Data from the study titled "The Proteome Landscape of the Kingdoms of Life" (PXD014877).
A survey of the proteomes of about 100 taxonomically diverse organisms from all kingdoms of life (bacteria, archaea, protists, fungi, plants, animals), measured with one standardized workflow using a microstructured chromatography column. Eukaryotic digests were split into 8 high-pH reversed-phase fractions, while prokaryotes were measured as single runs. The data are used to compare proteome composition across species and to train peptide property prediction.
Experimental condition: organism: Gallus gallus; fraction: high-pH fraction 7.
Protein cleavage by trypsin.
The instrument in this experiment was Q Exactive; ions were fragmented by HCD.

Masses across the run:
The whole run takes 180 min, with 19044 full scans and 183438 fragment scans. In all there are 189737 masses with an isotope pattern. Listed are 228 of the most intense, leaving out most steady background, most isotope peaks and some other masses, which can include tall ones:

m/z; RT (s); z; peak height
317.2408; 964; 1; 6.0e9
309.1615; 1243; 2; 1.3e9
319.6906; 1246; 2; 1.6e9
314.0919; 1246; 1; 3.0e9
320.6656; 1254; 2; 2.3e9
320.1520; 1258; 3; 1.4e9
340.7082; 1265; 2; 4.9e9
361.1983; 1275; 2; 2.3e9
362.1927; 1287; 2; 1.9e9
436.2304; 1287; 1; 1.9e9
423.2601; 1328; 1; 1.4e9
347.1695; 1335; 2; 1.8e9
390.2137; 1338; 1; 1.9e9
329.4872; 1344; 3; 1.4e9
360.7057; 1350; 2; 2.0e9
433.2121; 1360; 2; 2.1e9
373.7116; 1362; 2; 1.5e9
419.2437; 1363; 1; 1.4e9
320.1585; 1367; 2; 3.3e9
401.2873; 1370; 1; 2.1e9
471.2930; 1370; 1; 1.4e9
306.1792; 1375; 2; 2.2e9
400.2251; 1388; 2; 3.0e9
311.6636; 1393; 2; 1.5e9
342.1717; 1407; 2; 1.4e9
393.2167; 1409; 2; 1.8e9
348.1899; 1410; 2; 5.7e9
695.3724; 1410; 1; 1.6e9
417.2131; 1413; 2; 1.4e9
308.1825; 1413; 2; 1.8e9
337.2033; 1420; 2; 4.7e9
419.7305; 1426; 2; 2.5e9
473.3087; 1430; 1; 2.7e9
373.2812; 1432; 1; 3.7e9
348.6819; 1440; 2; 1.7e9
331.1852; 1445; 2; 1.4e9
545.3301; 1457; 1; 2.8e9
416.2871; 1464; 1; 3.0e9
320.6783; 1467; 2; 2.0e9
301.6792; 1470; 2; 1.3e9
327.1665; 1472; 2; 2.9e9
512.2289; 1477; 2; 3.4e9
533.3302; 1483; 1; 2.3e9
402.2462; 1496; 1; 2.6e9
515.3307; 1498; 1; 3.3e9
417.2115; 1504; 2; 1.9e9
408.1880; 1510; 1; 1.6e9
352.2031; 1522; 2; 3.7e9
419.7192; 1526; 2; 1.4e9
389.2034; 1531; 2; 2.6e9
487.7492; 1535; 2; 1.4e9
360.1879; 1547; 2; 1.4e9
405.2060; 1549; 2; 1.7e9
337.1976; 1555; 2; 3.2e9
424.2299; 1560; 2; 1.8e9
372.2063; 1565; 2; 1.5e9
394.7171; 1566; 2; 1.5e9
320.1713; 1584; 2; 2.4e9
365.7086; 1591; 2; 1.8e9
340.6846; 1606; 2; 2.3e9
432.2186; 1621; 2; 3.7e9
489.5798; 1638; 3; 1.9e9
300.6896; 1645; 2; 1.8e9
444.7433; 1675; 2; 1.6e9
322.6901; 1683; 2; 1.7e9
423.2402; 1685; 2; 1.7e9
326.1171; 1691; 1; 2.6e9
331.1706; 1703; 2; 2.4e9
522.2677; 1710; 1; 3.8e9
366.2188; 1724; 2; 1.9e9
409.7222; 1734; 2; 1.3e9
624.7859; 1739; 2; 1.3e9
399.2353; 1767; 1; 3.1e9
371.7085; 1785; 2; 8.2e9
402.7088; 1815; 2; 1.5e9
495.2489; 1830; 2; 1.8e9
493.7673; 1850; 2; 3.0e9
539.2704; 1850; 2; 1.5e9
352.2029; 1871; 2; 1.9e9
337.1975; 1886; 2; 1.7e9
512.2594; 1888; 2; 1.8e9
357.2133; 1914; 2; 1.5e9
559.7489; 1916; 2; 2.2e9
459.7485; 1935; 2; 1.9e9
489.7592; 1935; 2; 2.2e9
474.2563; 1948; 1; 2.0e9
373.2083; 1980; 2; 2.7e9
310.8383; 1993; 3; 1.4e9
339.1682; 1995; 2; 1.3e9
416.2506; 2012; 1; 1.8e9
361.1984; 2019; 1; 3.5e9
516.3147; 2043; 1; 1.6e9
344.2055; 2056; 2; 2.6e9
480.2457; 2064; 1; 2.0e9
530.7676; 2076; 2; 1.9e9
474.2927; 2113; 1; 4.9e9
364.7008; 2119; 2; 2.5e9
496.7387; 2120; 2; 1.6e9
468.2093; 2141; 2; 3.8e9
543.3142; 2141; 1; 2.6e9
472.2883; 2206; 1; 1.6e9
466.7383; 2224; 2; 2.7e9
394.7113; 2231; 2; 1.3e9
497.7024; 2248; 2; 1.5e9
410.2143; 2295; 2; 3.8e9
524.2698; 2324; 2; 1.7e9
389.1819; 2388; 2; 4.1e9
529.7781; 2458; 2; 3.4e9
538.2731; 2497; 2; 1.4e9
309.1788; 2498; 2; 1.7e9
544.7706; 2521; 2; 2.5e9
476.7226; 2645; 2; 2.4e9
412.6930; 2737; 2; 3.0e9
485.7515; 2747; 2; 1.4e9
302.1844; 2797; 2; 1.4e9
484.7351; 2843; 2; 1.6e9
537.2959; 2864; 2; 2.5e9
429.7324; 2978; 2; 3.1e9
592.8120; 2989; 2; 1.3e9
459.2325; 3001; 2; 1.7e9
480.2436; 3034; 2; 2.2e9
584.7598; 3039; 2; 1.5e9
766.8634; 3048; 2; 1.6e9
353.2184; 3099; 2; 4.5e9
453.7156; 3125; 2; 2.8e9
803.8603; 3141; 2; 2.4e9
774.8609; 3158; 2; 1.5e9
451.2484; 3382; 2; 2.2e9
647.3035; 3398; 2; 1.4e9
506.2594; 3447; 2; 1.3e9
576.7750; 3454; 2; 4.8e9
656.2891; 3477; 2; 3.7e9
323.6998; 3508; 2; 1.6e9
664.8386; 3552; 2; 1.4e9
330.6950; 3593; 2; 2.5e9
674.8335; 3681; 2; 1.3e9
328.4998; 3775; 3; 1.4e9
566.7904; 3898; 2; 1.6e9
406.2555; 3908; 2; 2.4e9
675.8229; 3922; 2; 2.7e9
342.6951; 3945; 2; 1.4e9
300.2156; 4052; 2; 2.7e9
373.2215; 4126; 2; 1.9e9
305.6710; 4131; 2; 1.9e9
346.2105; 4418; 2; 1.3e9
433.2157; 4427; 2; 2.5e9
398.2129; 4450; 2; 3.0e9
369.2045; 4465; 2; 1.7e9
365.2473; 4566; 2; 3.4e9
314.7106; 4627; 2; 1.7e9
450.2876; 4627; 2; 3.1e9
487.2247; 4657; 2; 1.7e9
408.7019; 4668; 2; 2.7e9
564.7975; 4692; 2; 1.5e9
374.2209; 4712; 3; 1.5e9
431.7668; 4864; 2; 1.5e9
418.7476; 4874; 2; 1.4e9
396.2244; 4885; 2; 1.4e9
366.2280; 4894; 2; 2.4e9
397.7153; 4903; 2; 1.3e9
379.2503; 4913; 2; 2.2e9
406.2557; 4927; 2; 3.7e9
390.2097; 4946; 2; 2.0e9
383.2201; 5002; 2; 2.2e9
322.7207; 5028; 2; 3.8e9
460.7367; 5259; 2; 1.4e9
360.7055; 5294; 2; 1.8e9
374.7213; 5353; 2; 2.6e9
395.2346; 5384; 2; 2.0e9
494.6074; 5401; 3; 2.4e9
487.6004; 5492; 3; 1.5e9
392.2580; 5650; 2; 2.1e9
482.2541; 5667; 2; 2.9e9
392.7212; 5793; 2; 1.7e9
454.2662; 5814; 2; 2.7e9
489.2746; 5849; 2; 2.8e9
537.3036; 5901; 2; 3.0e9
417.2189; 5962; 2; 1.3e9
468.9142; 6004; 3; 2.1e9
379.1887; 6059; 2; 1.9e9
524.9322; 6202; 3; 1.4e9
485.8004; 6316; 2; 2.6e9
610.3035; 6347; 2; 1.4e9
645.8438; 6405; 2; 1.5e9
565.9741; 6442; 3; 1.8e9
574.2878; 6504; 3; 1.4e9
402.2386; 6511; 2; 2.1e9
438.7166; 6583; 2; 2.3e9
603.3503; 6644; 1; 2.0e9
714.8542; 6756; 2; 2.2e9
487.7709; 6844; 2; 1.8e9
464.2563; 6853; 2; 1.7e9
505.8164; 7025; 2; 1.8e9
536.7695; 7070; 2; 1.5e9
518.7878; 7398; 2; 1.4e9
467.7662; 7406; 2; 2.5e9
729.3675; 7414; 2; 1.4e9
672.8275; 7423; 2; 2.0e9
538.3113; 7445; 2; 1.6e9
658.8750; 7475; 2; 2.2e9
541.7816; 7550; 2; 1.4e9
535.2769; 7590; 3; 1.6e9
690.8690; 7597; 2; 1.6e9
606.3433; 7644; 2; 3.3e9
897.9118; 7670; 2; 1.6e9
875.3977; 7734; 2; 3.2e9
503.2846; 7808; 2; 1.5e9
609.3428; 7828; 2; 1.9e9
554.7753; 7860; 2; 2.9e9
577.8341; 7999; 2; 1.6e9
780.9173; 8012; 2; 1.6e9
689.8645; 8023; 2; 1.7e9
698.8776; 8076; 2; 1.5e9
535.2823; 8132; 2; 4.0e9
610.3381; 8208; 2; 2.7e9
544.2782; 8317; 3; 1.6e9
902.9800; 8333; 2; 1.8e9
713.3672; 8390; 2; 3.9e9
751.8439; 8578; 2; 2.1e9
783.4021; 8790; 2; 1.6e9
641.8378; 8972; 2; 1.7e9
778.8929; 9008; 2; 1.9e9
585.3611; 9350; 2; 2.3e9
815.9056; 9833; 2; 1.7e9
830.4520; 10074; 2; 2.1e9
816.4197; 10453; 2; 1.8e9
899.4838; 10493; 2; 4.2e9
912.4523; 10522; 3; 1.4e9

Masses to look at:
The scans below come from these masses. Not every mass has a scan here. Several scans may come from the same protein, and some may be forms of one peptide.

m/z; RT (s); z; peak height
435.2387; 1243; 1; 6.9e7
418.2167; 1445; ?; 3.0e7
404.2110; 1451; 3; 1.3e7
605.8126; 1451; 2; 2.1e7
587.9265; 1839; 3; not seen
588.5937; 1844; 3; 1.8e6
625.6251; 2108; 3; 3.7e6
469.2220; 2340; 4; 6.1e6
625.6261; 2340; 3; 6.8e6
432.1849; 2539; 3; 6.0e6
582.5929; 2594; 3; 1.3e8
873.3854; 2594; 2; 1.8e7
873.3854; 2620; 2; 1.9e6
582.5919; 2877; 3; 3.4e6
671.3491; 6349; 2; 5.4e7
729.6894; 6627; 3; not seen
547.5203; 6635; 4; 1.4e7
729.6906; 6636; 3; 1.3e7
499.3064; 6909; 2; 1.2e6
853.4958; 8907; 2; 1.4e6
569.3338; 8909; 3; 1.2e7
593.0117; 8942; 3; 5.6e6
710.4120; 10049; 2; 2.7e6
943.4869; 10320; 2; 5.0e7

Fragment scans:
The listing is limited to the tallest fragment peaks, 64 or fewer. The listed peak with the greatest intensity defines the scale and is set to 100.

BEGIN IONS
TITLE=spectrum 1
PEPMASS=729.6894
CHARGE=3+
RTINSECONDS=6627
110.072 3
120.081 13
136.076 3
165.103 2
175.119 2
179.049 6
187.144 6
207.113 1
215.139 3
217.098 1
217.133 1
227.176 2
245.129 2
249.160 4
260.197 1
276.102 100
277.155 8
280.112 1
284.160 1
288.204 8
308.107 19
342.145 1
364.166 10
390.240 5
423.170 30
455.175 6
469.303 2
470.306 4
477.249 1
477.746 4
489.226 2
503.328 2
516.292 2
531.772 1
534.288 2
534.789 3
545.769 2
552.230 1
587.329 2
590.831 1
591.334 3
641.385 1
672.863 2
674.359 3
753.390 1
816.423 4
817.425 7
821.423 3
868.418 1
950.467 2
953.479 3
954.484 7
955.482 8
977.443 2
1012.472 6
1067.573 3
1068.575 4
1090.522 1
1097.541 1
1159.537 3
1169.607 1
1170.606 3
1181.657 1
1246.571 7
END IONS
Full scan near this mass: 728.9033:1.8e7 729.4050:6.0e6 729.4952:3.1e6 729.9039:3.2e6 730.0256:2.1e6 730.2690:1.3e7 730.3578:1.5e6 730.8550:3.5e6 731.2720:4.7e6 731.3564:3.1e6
Peptide call: LTGHHETSNIFEFSAGVANR [0.90]
Fragment ions: 120.08: imm. F; 187.14: a2; 215.14: b2; 821.42: y8; 110.07: imm. H; 674.36: y7; 516.29: y5; 489.23: b9²⁺; 587.33: y6; 950.47: y9; 175.12: y1; 977.44: b9; 545.77: b10²⁺; 1097.54: y10; 1090.52: b10

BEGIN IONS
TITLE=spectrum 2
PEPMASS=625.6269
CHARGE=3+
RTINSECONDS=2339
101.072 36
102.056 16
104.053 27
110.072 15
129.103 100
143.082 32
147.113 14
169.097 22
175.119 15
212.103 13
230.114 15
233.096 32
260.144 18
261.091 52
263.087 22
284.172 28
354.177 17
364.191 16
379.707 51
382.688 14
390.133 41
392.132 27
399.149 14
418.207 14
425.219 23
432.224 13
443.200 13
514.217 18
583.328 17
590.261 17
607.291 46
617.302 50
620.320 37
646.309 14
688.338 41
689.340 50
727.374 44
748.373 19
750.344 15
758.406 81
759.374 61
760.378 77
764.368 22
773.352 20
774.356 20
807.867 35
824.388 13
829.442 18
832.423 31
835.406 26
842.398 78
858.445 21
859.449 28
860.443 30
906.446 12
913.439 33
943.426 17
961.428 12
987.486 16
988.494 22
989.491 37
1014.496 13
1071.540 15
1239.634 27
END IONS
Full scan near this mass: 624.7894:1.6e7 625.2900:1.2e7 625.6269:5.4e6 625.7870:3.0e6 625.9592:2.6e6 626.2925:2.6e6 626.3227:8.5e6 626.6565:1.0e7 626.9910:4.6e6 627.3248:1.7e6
Peptide call: KMPTEGESTADGSAEVHK picked at isotope +1 [0.99]
Fragment ions: 129.10: y1-H2O; 842.40: y8; 727.37: y7; 807.87: y16²⁺; 913.44: y9; 284.17: y2; 104.05: imm. M; 774.36: b7 iso1; 773.35: b7; 260.14: b2; 514.22: internal-PTEGE; 943.43: b9-H2O; 364.19: y7²⁺; 102.06: imm. E; 110.07: imm. H; 147.11: y1; 824.39: y8-H2O; 961.43: b9

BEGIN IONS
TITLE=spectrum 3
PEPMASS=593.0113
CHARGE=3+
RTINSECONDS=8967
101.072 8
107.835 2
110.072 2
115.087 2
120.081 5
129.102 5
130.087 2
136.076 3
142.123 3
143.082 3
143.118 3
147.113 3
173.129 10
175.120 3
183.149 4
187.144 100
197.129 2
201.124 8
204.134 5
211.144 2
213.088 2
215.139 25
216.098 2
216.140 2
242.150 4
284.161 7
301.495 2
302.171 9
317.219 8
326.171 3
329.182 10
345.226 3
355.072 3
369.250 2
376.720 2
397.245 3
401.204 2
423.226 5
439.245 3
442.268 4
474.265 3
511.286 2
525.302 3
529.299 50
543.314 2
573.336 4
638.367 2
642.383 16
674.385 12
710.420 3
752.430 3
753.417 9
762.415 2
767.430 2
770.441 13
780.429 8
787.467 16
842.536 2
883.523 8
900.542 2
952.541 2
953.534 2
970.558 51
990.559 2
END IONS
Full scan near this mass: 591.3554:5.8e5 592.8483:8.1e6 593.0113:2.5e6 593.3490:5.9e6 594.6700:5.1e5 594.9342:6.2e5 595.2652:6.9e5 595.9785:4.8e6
Peptide call: AASKPPLDPIITVEGLR [0.99]
Fragment ions: 787.47: y7; 770.44: y7-NH3; 674.39: y6; 329.18: y6-NH3²⁺; 883.52: y8-NH3; 780.43: b8; 423.23: internal-PPLD; 442.27: y8-NH3²⁺; 573.34: y5; 326.17: internal-PLD; 143.08: b2; 474.27: y4; 752.43: a8; 710.42: y13²⁺; 345.23: y3; 175.12: y1; 439.25: b9²⁺; 115.09: a2; 990.56: b10; 543.31: b11-H2O²⁺; 762.42: b8-H2O; 900.54: y8
Likely co-fragmented peptide: TISLQIPDLGK (2+), giving 147.11: y1; 204.13: y2; 215.14: b2; 302.17: b3; 317.22: y3; 529.30: y5; 642.38: y6; 970.56: y9

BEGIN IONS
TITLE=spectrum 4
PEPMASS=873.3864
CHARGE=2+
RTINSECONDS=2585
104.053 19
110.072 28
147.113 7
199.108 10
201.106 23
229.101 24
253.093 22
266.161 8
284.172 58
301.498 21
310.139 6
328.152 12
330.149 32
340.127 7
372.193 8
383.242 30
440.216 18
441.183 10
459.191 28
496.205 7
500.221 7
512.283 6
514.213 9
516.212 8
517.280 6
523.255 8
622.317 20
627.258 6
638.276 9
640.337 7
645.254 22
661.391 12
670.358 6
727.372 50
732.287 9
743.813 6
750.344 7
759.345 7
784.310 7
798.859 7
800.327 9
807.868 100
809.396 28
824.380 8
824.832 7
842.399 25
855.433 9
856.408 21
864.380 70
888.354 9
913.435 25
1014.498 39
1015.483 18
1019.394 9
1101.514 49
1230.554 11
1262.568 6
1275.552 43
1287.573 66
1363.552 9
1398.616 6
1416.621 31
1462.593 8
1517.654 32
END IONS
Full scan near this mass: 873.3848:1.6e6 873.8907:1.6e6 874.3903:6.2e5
Peptide call: MPTEGESTADGSAEVHK [0.99]
Fragment ions: 807.87: y16²⁺; 864.38: precursor-H2O²⁺; 1287.57: y13; 284.17: y2; 727.37: y7; 1101.51: y11; 1014.50: y10; 1517.65: y15; 330.15: b3; 1416.62: y14; 383.24: y3; 110.07: imm. H; 459.19: b4; 913.44: y9; 842.40: y8; 229.10: b2; 201.11: a2; 645.25: b6; 104.05: imm. M; 328.15: internal-PTE; 1230.55: y12; 441.18: b4-H2O; 199.11: internal-PT; 514.21: internal-PTEGE; 732.29: b7; 1363.55: b14; 800.33: b16²⁺; 1019.39: b10; 266.16: y2-H2O; 824.38: y8-H2O; 516.21: b5; 1462.59: b15; 759.35: y15²⁺; 147.11: y1; 750.34: y15-H2O²⁺; 798.86: y16-H2O²⁺; 1398.62: y14-H2O; 670.36: y6; 310.14: internal-PTE-H2O; 512.28: y4

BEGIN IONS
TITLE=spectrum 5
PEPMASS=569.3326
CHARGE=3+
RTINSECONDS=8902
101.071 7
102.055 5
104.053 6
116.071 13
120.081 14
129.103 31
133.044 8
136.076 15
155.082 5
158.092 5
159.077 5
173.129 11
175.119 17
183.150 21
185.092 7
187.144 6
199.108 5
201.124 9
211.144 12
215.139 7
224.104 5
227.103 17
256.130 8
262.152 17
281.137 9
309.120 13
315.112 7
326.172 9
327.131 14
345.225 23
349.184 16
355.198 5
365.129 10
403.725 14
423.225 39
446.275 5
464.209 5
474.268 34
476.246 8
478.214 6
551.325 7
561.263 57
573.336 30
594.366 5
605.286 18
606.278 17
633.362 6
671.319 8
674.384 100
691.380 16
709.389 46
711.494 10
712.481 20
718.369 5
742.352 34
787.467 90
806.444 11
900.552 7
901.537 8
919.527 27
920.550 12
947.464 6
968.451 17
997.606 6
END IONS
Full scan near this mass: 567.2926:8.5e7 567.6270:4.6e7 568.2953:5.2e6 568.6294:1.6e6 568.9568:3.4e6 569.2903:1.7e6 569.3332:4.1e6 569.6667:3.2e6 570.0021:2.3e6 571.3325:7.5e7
Relative to scan 3, this peptide measures about 71.04 Da lighter. Shared peaks include that scan's y1, y3, y4, y5, y6, y7 and y8. Moved by the same mass, divided by the ion's charge: scan 3's b8 to 709.39 (b7 here), b9²⁺ to 403.73 (b8²⁺ here), b10 to 919.53 (b9 here).
Peptide call: ASKPPLDPIITVEGLR [0.99]
Fragment ions: 674.38: y6; 787.47: y7; 709.39: b7; 423.23: internal-PPLD; 474.27: y4; 573.34: y5; 919.53: b9; 345.23: y3; 183.15: internal-PL-CO; 175.12: y1; 691.38: b7-H2O; 403.73: b8²⁺; 211.14: internal-PL; 806.44: b8; 173.13: internal-TV-CO; 326.17: internal-PLD; 201.12: internal-TV; 215.14: internal-IT; 900.55: y8; 997.61: y9; 633.36: internal-PPLDPI; 187.14: internal-IT-CO; 159.08: b2; 594.37: b6; 102.06: imm. E; 355.20: b7²⁺; 158.09: y1-NH3

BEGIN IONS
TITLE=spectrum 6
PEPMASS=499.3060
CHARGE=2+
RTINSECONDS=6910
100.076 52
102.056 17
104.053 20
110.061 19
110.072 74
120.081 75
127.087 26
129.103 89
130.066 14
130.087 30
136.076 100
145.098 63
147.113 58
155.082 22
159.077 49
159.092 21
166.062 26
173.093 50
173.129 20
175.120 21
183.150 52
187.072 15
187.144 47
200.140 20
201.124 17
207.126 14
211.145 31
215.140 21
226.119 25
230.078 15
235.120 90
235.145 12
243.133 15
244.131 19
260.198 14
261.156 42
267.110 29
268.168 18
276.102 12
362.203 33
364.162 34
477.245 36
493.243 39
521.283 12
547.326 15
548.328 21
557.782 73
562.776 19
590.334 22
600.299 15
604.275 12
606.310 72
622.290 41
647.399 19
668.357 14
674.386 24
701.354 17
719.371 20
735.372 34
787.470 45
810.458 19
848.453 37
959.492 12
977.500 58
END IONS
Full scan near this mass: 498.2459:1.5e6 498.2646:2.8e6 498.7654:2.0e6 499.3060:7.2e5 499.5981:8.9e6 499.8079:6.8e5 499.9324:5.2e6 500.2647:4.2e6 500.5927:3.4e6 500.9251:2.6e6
Peptide call: PIITVEGLR [0.40] / IPLVSAGVNK [0.25] / other [0.35]
Fragment ions under the best match: 183.15: a2; 787.47: y7; 211.15: b2; 674.39: y6; 175.12: y1; 102.06: imm. E

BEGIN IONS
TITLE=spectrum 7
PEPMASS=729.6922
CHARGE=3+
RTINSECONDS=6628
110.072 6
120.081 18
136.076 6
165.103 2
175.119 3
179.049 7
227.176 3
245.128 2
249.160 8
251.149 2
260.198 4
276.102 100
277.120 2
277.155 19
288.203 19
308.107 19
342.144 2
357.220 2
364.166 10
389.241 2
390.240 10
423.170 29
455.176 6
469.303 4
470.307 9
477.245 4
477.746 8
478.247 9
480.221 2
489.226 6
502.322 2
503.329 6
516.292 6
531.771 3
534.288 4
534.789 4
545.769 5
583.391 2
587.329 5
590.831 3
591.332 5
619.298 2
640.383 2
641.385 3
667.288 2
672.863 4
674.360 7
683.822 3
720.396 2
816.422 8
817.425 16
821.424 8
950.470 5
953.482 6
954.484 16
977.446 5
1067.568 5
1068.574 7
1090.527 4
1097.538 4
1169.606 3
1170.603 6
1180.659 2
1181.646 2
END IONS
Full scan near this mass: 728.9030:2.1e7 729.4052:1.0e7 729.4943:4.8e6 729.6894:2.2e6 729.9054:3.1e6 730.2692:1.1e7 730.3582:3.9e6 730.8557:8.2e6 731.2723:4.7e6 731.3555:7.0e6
Same precursor as scan 1 and at about the same time. Shared peaks include scan 1's b10²⁺, y1, y5, y6, y7, y8, y9 and y10.
Peptide call: LTGHHETSNIFEFSAGVANR [0.90]
Fragment ions: 120.08: imm. F; 821.42: y8; 674.36: y7; 489.23: b9²⁺; 110.07: imm. H; 516.29: y5; 545.77: b10²⁺; 950.47: y9; 587.33: y6; 977.45: b9; 1097.54: y10; 1090.53: b10; 175.12: y1; 683.82: b12²⁺; 480.22: b9-H2O²⁺; 619.30: b11²⁺
Likely co-fragmented peptide: LYIIHGVQEDLR (2+), giving 277.16: b2; 288.20: y2; 390.24: b3; 640.38: b5; 816.42: y7; 953.48: y8

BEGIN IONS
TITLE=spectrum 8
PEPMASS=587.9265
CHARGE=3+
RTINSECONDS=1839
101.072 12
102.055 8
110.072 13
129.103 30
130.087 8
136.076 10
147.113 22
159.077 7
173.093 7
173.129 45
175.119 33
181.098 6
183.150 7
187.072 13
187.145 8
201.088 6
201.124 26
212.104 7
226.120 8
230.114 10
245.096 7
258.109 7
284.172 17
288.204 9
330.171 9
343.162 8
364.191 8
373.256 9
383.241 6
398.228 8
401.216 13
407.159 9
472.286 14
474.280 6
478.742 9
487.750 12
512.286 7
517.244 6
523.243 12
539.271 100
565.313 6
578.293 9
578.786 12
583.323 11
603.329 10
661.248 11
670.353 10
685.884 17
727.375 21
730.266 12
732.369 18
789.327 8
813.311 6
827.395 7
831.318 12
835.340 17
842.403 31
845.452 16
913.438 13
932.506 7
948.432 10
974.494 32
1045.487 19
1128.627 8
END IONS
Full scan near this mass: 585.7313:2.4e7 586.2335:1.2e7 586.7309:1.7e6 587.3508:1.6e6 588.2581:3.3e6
Compared with scan 4, the neutral mass is about 16.00 Da heavier. Shared peaks include that scan's y1, y2, y3, y4, y6, y7, y8 and y9. Moved by the same mass: that scan's b2 to 245.10, b6 to 661.25.
Peptide call: M[Oxidation]PTEGESTADGSAEVHK [0.99]
Fragment ions: 842.40: y8; 129.10: y1-H2O; 147.11: y1; 727.38: y7; 284.17: y2; 110.07: imm. H; 913.44: y9; 730.27: b7-H2O; 831.32: b8-H2O; 661.25: b6; 583.32: y5; 670.35: y6; 102.06: imm. E; 130.09: y1-NH3; 364.19: y7²⁺; 245.10: b2; 512.29: y4; 565.31: y5-H2O; 181.10: b2-CH4SO; 383.24: y3
Likely co-fragmented peptide: TVELEENGRK (2+), giving 201.12: b2; 474.28: y4; 732.37: y6; 845.45: y7; 974.49: y8

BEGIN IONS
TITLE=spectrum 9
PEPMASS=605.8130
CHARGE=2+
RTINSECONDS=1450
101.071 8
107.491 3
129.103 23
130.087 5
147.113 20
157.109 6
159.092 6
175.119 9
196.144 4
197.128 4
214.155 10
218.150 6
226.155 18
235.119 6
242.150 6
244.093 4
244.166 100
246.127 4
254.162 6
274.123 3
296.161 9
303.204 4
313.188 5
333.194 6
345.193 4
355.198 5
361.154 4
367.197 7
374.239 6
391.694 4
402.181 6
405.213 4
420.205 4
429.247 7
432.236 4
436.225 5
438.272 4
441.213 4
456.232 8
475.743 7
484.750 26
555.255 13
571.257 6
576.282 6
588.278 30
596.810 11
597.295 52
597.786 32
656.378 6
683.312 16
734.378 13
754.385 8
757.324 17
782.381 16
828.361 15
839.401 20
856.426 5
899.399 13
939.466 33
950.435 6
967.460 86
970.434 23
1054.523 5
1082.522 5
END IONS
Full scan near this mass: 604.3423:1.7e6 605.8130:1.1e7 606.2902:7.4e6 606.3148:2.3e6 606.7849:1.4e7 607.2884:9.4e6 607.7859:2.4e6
Peptide call: RPGEDGAVGQPK [0.99]
Fragment ions: 244.17: y2; 967.46: b10; 597.30: precursor-NH3²⁺; 939.47: a10; 129.10: y1-H2O; 839.40: b9; 147.11: y1; 226.16: y2-H2O; 683.31: b7; 782.38: b8; 555.26: b5; 596.81: precursor-H2O²⁺; 101.07: imm. Q; 754.39: a8; 429.25: y4; 950.44: b10-NH3; 254.16: b2; 656.38: y7; 355.20: y3-NH3; 1054.52: y11; 130.09: y1-NH3; 391.69: b8²⁺; 420.21: b9²⁺; 244.09: internal-DGA

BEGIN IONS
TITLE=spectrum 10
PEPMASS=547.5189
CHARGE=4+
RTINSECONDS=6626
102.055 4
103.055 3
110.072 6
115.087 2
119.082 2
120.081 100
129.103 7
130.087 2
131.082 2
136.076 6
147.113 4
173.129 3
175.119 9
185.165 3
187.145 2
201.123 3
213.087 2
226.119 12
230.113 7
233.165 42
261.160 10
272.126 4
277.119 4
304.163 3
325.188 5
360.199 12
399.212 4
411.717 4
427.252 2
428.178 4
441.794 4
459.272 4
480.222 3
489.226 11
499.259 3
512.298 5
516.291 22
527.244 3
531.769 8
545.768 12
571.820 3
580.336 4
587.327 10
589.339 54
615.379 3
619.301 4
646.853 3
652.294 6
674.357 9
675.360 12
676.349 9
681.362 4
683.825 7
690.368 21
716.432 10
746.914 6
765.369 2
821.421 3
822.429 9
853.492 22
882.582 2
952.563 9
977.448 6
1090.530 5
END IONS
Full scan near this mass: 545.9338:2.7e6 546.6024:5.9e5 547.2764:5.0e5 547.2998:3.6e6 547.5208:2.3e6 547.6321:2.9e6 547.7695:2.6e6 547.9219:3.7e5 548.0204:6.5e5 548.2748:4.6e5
Same neutral mass as scan 1, in a different charge state and at about the same time. Recurring here: that scan's b9²⁺, b10, b10²⁺, y1, y5, y6, y7 and y8.
Peptide call: LTGHHETSNIFEFSAGVANR [0.99]
Fragment ions: 120.08: imm. F; 516.29: y5; 545.77: b10²⁺; 360.20: y3; 489.23: b9²⁺; 587.33: y6; 175.12: y1; 674.36: y7; 683.83: b12²⁺; 110.07: imm. H; 977.45: b9; 1090.53: b10; 459.27: y4; 619.30: b11²⁺; 102.06: imm. E; 480.22: b9-H2O²⁺; 499.26: y5-NH3; 821.42: y8; 187.15: a2
Likely co-fragmented peptide: FLSDPQVHTVLVER (3+), giving 261.16: b2; 304.16: y2; 615.38: y5; 716.43: y6; 853.49: y7; 952.56: y8

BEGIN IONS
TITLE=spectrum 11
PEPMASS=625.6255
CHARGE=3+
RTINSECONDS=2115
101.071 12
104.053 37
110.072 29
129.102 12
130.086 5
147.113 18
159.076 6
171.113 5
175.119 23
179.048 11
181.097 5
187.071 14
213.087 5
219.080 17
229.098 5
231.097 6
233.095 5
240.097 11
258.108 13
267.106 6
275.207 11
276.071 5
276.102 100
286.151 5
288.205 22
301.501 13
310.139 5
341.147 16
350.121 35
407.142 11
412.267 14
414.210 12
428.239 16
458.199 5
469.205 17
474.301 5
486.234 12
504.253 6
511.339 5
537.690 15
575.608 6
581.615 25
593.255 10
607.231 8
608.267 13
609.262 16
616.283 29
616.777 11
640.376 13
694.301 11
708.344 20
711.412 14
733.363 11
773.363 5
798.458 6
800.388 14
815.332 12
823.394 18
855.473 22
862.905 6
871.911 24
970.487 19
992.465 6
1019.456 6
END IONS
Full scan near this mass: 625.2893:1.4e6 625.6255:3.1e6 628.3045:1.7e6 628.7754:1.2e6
Peptide call: MPTEGESTADGSAEVHKK picked at isotope +1 [0.99]
Fragment ions: 104.05: imm. M; 110.07: imm. H; 581.62: y17³⁺; 871.91: y17²⁺; 855.47: y8; 708.34: y14²⁺; 970.49: y9; 823.39: y16²⁺; 147.11: y1; 428.24: y8²⁺; 412.27: y3; 711.41: y6; 640.38: y5; 129.10: y1-H2O; 815.33: b8-H2O; 275.21: y2; 798.46: y7; 862.91: y17-H2O²⁺; 130.09: y1-NH3; 511.34: y4; 229.10: b2

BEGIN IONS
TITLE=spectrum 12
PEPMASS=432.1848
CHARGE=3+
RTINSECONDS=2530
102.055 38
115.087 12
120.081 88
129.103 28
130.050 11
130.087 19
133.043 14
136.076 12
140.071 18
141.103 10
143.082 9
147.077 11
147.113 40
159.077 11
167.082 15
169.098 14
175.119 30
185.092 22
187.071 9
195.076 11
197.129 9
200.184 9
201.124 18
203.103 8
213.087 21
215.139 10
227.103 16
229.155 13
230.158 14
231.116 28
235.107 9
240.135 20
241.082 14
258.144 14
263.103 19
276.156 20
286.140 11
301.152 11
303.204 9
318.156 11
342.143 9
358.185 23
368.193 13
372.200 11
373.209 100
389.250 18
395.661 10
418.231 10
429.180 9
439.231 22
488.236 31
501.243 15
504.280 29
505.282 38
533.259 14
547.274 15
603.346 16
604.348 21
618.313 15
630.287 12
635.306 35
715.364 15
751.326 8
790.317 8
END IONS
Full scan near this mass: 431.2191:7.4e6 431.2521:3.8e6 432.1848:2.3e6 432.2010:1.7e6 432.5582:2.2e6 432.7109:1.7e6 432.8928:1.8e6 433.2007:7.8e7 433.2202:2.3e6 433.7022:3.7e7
Peptide call: none found

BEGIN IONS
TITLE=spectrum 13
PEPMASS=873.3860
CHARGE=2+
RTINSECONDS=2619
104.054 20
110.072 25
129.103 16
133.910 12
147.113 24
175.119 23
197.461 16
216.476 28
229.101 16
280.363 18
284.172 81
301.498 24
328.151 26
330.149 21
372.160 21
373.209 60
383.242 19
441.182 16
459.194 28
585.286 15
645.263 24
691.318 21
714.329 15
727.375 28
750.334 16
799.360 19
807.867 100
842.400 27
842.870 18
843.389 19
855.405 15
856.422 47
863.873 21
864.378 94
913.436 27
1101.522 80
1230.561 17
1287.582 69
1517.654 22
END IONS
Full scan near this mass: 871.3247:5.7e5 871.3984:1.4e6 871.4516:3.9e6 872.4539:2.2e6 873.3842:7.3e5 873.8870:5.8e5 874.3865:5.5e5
The same precursor as scan 4. Recurring here: that scan's y7, y8, y9, y11, y12, y13, y15 and y16²⁺.
Peptide call: MPTEGESTADGSAEVHK [0.99]
Fragment ions: 807.87: y16²⁺; 864.38: precursor-H2O²⁺; 284.17: y2; 1101.52: y11; 1287.58: y13; 459.19: b4; 727.38: y7; 913.44: y9; 842.40: y8; 328.15: internal-PTE; 110.07: imm. H; 645.26: b6; 147.11: y1; 1517.65: y15; 330.15: b3; 104.05: imm. M; 799.36: y16-NH3²⁺; 383.24: y3; 1230.56: y12; 441.18: b4-H2O; 750.33: y15-H2O²⁺; 229.10: b2; 129.10: y1-H2O

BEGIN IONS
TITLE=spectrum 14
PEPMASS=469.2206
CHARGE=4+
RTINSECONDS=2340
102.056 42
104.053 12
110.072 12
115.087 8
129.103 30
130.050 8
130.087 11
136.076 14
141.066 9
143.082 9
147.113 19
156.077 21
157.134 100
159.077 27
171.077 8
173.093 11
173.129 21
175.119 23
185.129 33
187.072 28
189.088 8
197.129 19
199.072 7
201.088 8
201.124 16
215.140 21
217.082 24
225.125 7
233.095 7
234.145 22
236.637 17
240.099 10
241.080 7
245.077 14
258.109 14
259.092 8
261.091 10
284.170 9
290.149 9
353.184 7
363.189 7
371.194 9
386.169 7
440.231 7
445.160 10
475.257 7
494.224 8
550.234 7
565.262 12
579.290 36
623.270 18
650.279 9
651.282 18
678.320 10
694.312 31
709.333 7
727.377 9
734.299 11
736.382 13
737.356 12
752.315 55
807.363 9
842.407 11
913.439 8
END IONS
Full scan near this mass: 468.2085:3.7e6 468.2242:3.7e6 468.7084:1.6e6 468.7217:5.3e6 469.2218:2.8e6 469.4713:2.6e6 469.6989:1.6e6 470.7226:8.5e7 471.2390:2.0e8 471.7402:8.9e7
Against scan 4, this peptide measures about 128.10 Da heavier. Recurring here: scan 4's y1, y2, y7, y8 and y9.
Peptide call: KMPTEGESTADGSAEVHK [0.90]
Fragment ions: 102.06: imm. E; 129.10: y1-H2O; 147.11: y1; 104.05: imm. M; 110.07: imm. H; 130.09: y1-NH3; 842.41: y8; 284.17: y2; 727.38: y7; 913.44: y9; 440.23: b4-H2O

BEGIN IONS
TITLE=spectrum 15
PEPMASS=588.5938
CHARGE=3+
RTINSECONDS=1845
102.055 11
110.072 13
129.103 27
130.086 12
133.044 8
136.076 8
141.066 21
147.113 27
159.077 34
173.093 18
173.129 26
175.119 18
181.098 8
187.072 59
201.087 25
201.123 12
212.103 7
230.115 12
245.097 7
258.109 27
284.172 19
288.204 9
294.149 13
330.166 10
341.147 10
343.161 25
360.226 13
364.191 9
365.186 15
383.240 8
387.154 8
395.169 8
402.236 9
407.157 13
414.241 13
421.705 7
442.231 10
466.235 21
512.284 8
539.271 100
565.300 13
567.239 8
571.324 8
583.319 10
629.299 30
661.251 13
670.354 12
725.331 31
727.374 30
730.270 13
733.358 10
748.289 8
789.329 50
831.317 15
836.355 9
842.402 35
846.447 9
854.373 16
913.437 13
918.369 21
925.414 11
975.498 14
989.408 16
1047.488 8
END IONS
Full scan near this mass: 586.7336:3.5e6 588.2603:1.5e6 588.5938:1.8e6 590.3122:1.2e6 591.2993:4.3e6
Peptide call: M[Oxidation]PTEGESTADGSAEVHK picked at isotope +2 [0.99]
Fragment ions: 842.40: y8; 727.37: y7; 129.10: y1-H2O; 147.11: y1; 284.17: y2; 831.32: b8-H2O; 110.07: imm. H; 661.25: b6; 913.44: y9; 730.27: b7-H2O; 670.35: y6; 130.09: y1-NH3; 102.06: imm. E; 583.32: y5; 364.19: y7²⁺; 383.24: y3; 748.29: b7; 512.28: y4; 181.10: b2-CH4SO; 421.71: y8²⁺; 245.10: b2

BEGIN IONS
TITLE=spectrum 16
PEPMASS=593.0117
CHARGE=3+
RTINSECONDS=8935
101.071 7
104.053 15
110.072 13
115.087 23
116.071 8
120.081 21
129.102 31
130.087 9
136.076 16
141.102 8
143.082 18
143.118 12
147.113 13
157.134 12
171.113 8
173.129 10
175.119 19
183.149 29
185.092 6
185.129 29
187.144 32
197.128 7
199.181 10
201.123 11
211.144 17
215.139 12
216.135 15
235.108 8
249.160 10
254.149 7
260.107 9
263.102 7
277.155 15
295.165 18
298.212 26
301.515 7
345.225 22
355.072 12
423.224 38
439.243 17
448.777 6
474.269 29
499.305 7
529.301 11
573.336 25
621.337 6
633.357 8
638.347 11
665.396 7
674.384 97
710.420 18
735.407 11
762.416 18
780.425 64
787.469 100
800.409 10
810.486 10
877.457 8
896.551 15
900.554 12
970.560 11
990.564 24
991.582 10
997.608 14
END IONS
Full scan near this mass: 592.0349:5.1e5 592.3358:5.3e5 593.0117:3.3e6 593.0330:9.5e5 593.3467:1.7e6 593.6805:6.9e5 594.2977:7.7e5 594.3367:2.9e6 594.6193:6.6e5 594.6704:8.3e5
The same precursor as scan 3. Shared peaks include that scan's y1, y3, y4, y5, y6, y7, y8 and y13²⁺.
Peptide call: AASKPPLDPIITVEGLR [0.99]
Fragment ions: 787.47: y7; 674.38: y6; 780.43: b8; 423.22: internal-PPLD; 187.14: internal-IT-CO; 183.15: internal-PL-CO; 474.27: y4; 573.34: y5; 990.56: b10; 115.09: a2; 345.23: y3; 175.12: y1; 762.42: b8-H2O; 710.42: y13²⁺; 143.08: b2; 439.24: b9²⁺; 211.14: internal-PL; 216.14: internal-SK; 997.61: y9; 143.12: internal-GL-CO; 900.55: y8; 215.14: internal-IT; 201.12: internal-TV; 173.13: internal-TV-CO; 171.11: internal-GL; 499.31: y9²⁺; 665.40: b7; 197.13: internal-IT-H2O

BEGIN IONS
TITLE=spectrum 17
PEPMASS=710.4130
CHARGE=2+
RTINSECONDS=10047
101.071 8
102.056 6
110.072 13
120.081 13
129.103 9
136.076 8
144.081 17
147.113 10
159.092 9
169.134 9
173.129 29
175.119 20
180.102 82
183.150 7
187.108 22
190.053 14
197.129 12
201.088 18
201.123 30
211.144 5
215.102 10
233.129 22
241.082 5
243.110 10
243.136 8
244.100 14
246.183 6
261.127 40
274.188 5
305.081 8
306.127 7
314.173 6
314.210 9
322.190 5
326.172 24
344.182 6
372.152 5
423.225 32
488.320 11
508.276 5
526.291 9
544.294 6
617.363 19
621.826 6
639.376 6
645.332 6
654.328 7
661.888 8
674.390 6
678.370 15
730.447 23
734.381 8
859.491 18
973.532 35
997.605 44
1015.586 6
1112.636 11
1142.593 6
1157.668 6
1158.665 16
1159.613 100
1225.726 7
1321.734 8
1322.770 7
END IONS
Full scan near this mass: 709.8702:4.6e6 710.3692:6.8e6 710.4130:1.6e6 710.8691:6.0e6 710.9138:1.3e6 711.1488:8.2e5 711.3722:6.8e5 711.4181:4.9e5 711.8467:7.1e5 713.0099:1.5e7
Relative to scan 5, the neutral mass is about 286.16 Da lighter. Shared peaks include scan 5's y1, y6 and y9. Shifted by that mass: scan 5's b7 to 423.23 (b4 here).
Peptide call: PPLDPIITVEGLR [0.90]
Fragment ions: 997.61: y9; 423.23: b4; 175.12: y1; 1112.64: y10; 661.89: y12²⁺; 1322.77: y12; 1225.73: y11; 674.39: y6; 102.06: imm. E

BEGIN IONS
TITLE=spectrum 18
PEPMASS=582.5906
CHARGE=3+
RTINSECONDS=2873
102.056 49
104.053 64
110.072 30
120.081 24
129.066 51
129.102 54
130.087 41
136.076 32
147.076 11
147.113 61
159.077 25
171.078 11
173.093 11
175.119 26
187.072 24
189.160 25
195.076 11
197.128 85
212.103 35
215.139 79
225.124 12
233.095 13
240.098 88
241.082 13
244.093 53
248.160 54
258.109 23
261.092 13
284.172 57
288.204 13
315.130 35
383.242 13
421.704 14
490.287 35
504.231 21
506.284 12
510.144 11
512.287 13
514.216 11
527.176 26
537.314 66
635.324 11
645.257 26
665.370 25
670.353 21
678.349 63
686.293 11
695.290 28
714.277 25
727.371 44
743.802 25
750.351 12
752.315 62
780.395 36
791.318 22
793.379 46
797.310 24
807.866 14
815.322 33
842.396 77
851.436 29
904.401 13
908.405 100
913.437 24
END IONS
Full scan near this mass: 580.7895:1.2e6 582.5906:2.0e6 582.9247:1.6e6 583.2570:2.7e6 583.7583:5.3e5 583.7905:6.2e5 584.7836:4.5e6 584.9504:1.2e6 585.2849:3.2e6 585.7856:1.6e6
The same neutral mass as scan 13, at another charge, but 4 min later. The peaks in common include scan 13's b6, y1, y2, y3, y7, y8, y9 and y16²⁺.
Peptide call: MPTEGESTADGSAEVHK [0.99]
Fragment ions: 842.40: y8; 104.05: imm. M; 147.11: y1; 284.17: y2; 129.10: y1-H2O; 244.09: internal-ADG; 102.06: imm. E; 727.37: y7; 130.09: y1-NH3; 815.32: b8-H2O; 110.07: imm. H; 645.26: b6; 714.28: b7-H2O; 913.44: y9; 791.32: b16-H2O²⁺; 670.35: y6; 421.70: y8²⁺; 807.87: y16²⁺; 383.24: y3; 512.29: y4; 514.22: internal-PTEGE

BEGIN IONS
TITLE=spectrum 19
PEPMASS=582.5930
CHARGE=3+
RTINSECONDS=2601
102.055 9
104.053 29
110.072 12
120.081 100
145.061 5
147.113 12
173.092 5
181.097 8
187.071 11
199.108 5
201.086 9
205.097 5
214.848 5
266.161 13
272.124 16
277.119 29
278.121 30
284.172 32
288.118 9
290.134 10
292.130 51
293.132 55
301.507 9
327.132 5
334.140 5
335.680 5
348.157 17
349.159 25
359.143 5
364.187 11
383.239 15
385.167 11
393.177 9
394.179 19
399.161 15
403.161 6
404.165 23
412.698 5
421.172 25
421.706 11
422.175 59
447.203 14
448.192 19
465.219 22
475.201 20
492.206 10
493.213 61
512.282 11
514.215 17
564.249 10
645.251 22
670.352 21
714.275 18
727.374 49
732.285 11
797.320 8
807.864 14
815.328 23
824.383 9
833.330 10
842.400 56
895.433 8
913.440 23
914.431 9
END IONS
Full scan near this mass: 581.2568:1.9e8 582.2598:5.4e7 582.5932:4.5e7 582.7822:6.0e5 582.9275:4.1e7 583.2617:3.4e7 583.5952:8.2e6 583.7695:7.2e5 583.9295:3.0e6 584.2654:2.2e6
Same neutral mass as scan 13, in a different charge state and at about the same time. The peaks in common include that scan's b6, y1, y2, y3, y7, y8, y9 and y16²⁺.
Peptide call: MPTEGESTADGSAEVHK [0.99]
Fragment ions: 842.40: y8; 727.37: y7; 284.17: y2; 104.05: imm. M; 913.44: y9; 815.33: b8-H2O; 645.25: b6; 670.35: y6; 714.28: b7-H2O; 514.22: internal-PTEGE; 383.24: y3; 807.86: y16²⁺; 266.16: y2-H2O; 147.11: y1; 110.07: imm. H; 421.71: y8²⁺; 364.19: y7²⁺; 512.28: y4; 732.29: b7; 833.33: b8; 102.06: imm. E; 824.38: y8-H2O; 288.12: internal-TEG; 895.43: y9-H2O; 335.68: y6²⁺; 412.70: y8-H2O²⁺

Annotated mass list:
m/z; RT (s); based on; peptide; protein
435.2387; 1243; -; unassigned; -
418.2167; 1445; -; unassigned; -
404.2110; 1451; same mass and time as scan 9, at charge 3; RPGEDGAVGQPK; TCOF1
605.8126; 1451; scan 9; RPGEDGAVGQPK; TCOF1
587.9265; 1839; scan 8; M[Oxidation]PTEGESTADGSAEVHK; TCOF1
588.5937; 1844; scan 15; M[Oxidation]PTEGESTADGSAEVHK picked at isotope +2; TCOF1
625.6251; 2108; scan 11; MPTEGESTADGSAEVHKK picked at isotope +1; TCOF1
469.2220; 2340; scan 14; KMPTEGESTADGSAEVHK; TCOF1
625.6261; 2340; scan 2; KMPTEGESTADGSAEVHK picked at isotope +1; TCOF1
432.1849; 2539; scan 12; unassigned; -
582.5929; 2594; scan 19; MPTEGESTADGSAEVHK; TCOF1
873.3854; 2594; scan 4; MPTEGESTADGSAEVHK; TCOF1
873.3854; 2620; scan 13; MPTEGESTADGSAEVHK; TCOF1
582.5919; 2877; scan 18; MPTEGESTADGSAEVHK; TCOF1
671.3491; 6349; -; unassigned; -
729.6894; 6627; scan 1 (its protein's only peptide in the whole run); LTGHHETSNIFEFSAGVANR; GSL (rests on one peptide)
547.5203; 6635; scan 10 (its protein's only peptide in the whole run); LTGHHETSNIFEFSAGVANR; GSL (rests on one peptide)
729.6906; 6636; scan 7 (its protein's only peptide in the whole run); LTGHHETSNIFEFSAGVANR; GSL (rests on one peptide)
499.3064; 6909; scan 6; PIITVEGLR (only a guess); KAT14, if the peptide is right
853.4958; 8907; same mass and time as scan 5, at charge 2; ASKPPLDPIITVEGLR; KAT14
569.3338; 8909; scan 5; ASKPPLDPIITVEGLR; KAT14
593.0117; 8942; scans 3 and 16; AASKPPLDPIITVEGLR; KAT14
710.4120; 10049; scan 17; PPLDPIITVEGLR; KAT14
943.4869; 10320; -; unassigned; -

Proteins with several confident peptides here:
- Scans 2, 4, 8, 9, 11, 13, 14, 15, 18 and 19: 4 peptides of Treacle ribosome biogenesis factor 1 (TCOF1, A0A8V0YL15). These scans cover residues 1013-1024 and 1074-1092 of its 1106 residues.
- Scans 3, 5, 16 and 17: 3 peptides of Cysteine-rich protein 2-binding protein (KAT14, A0A8V0ZEF4). These scans cover residues 227-243 of its 781 residues. Scan 6 may belong here too.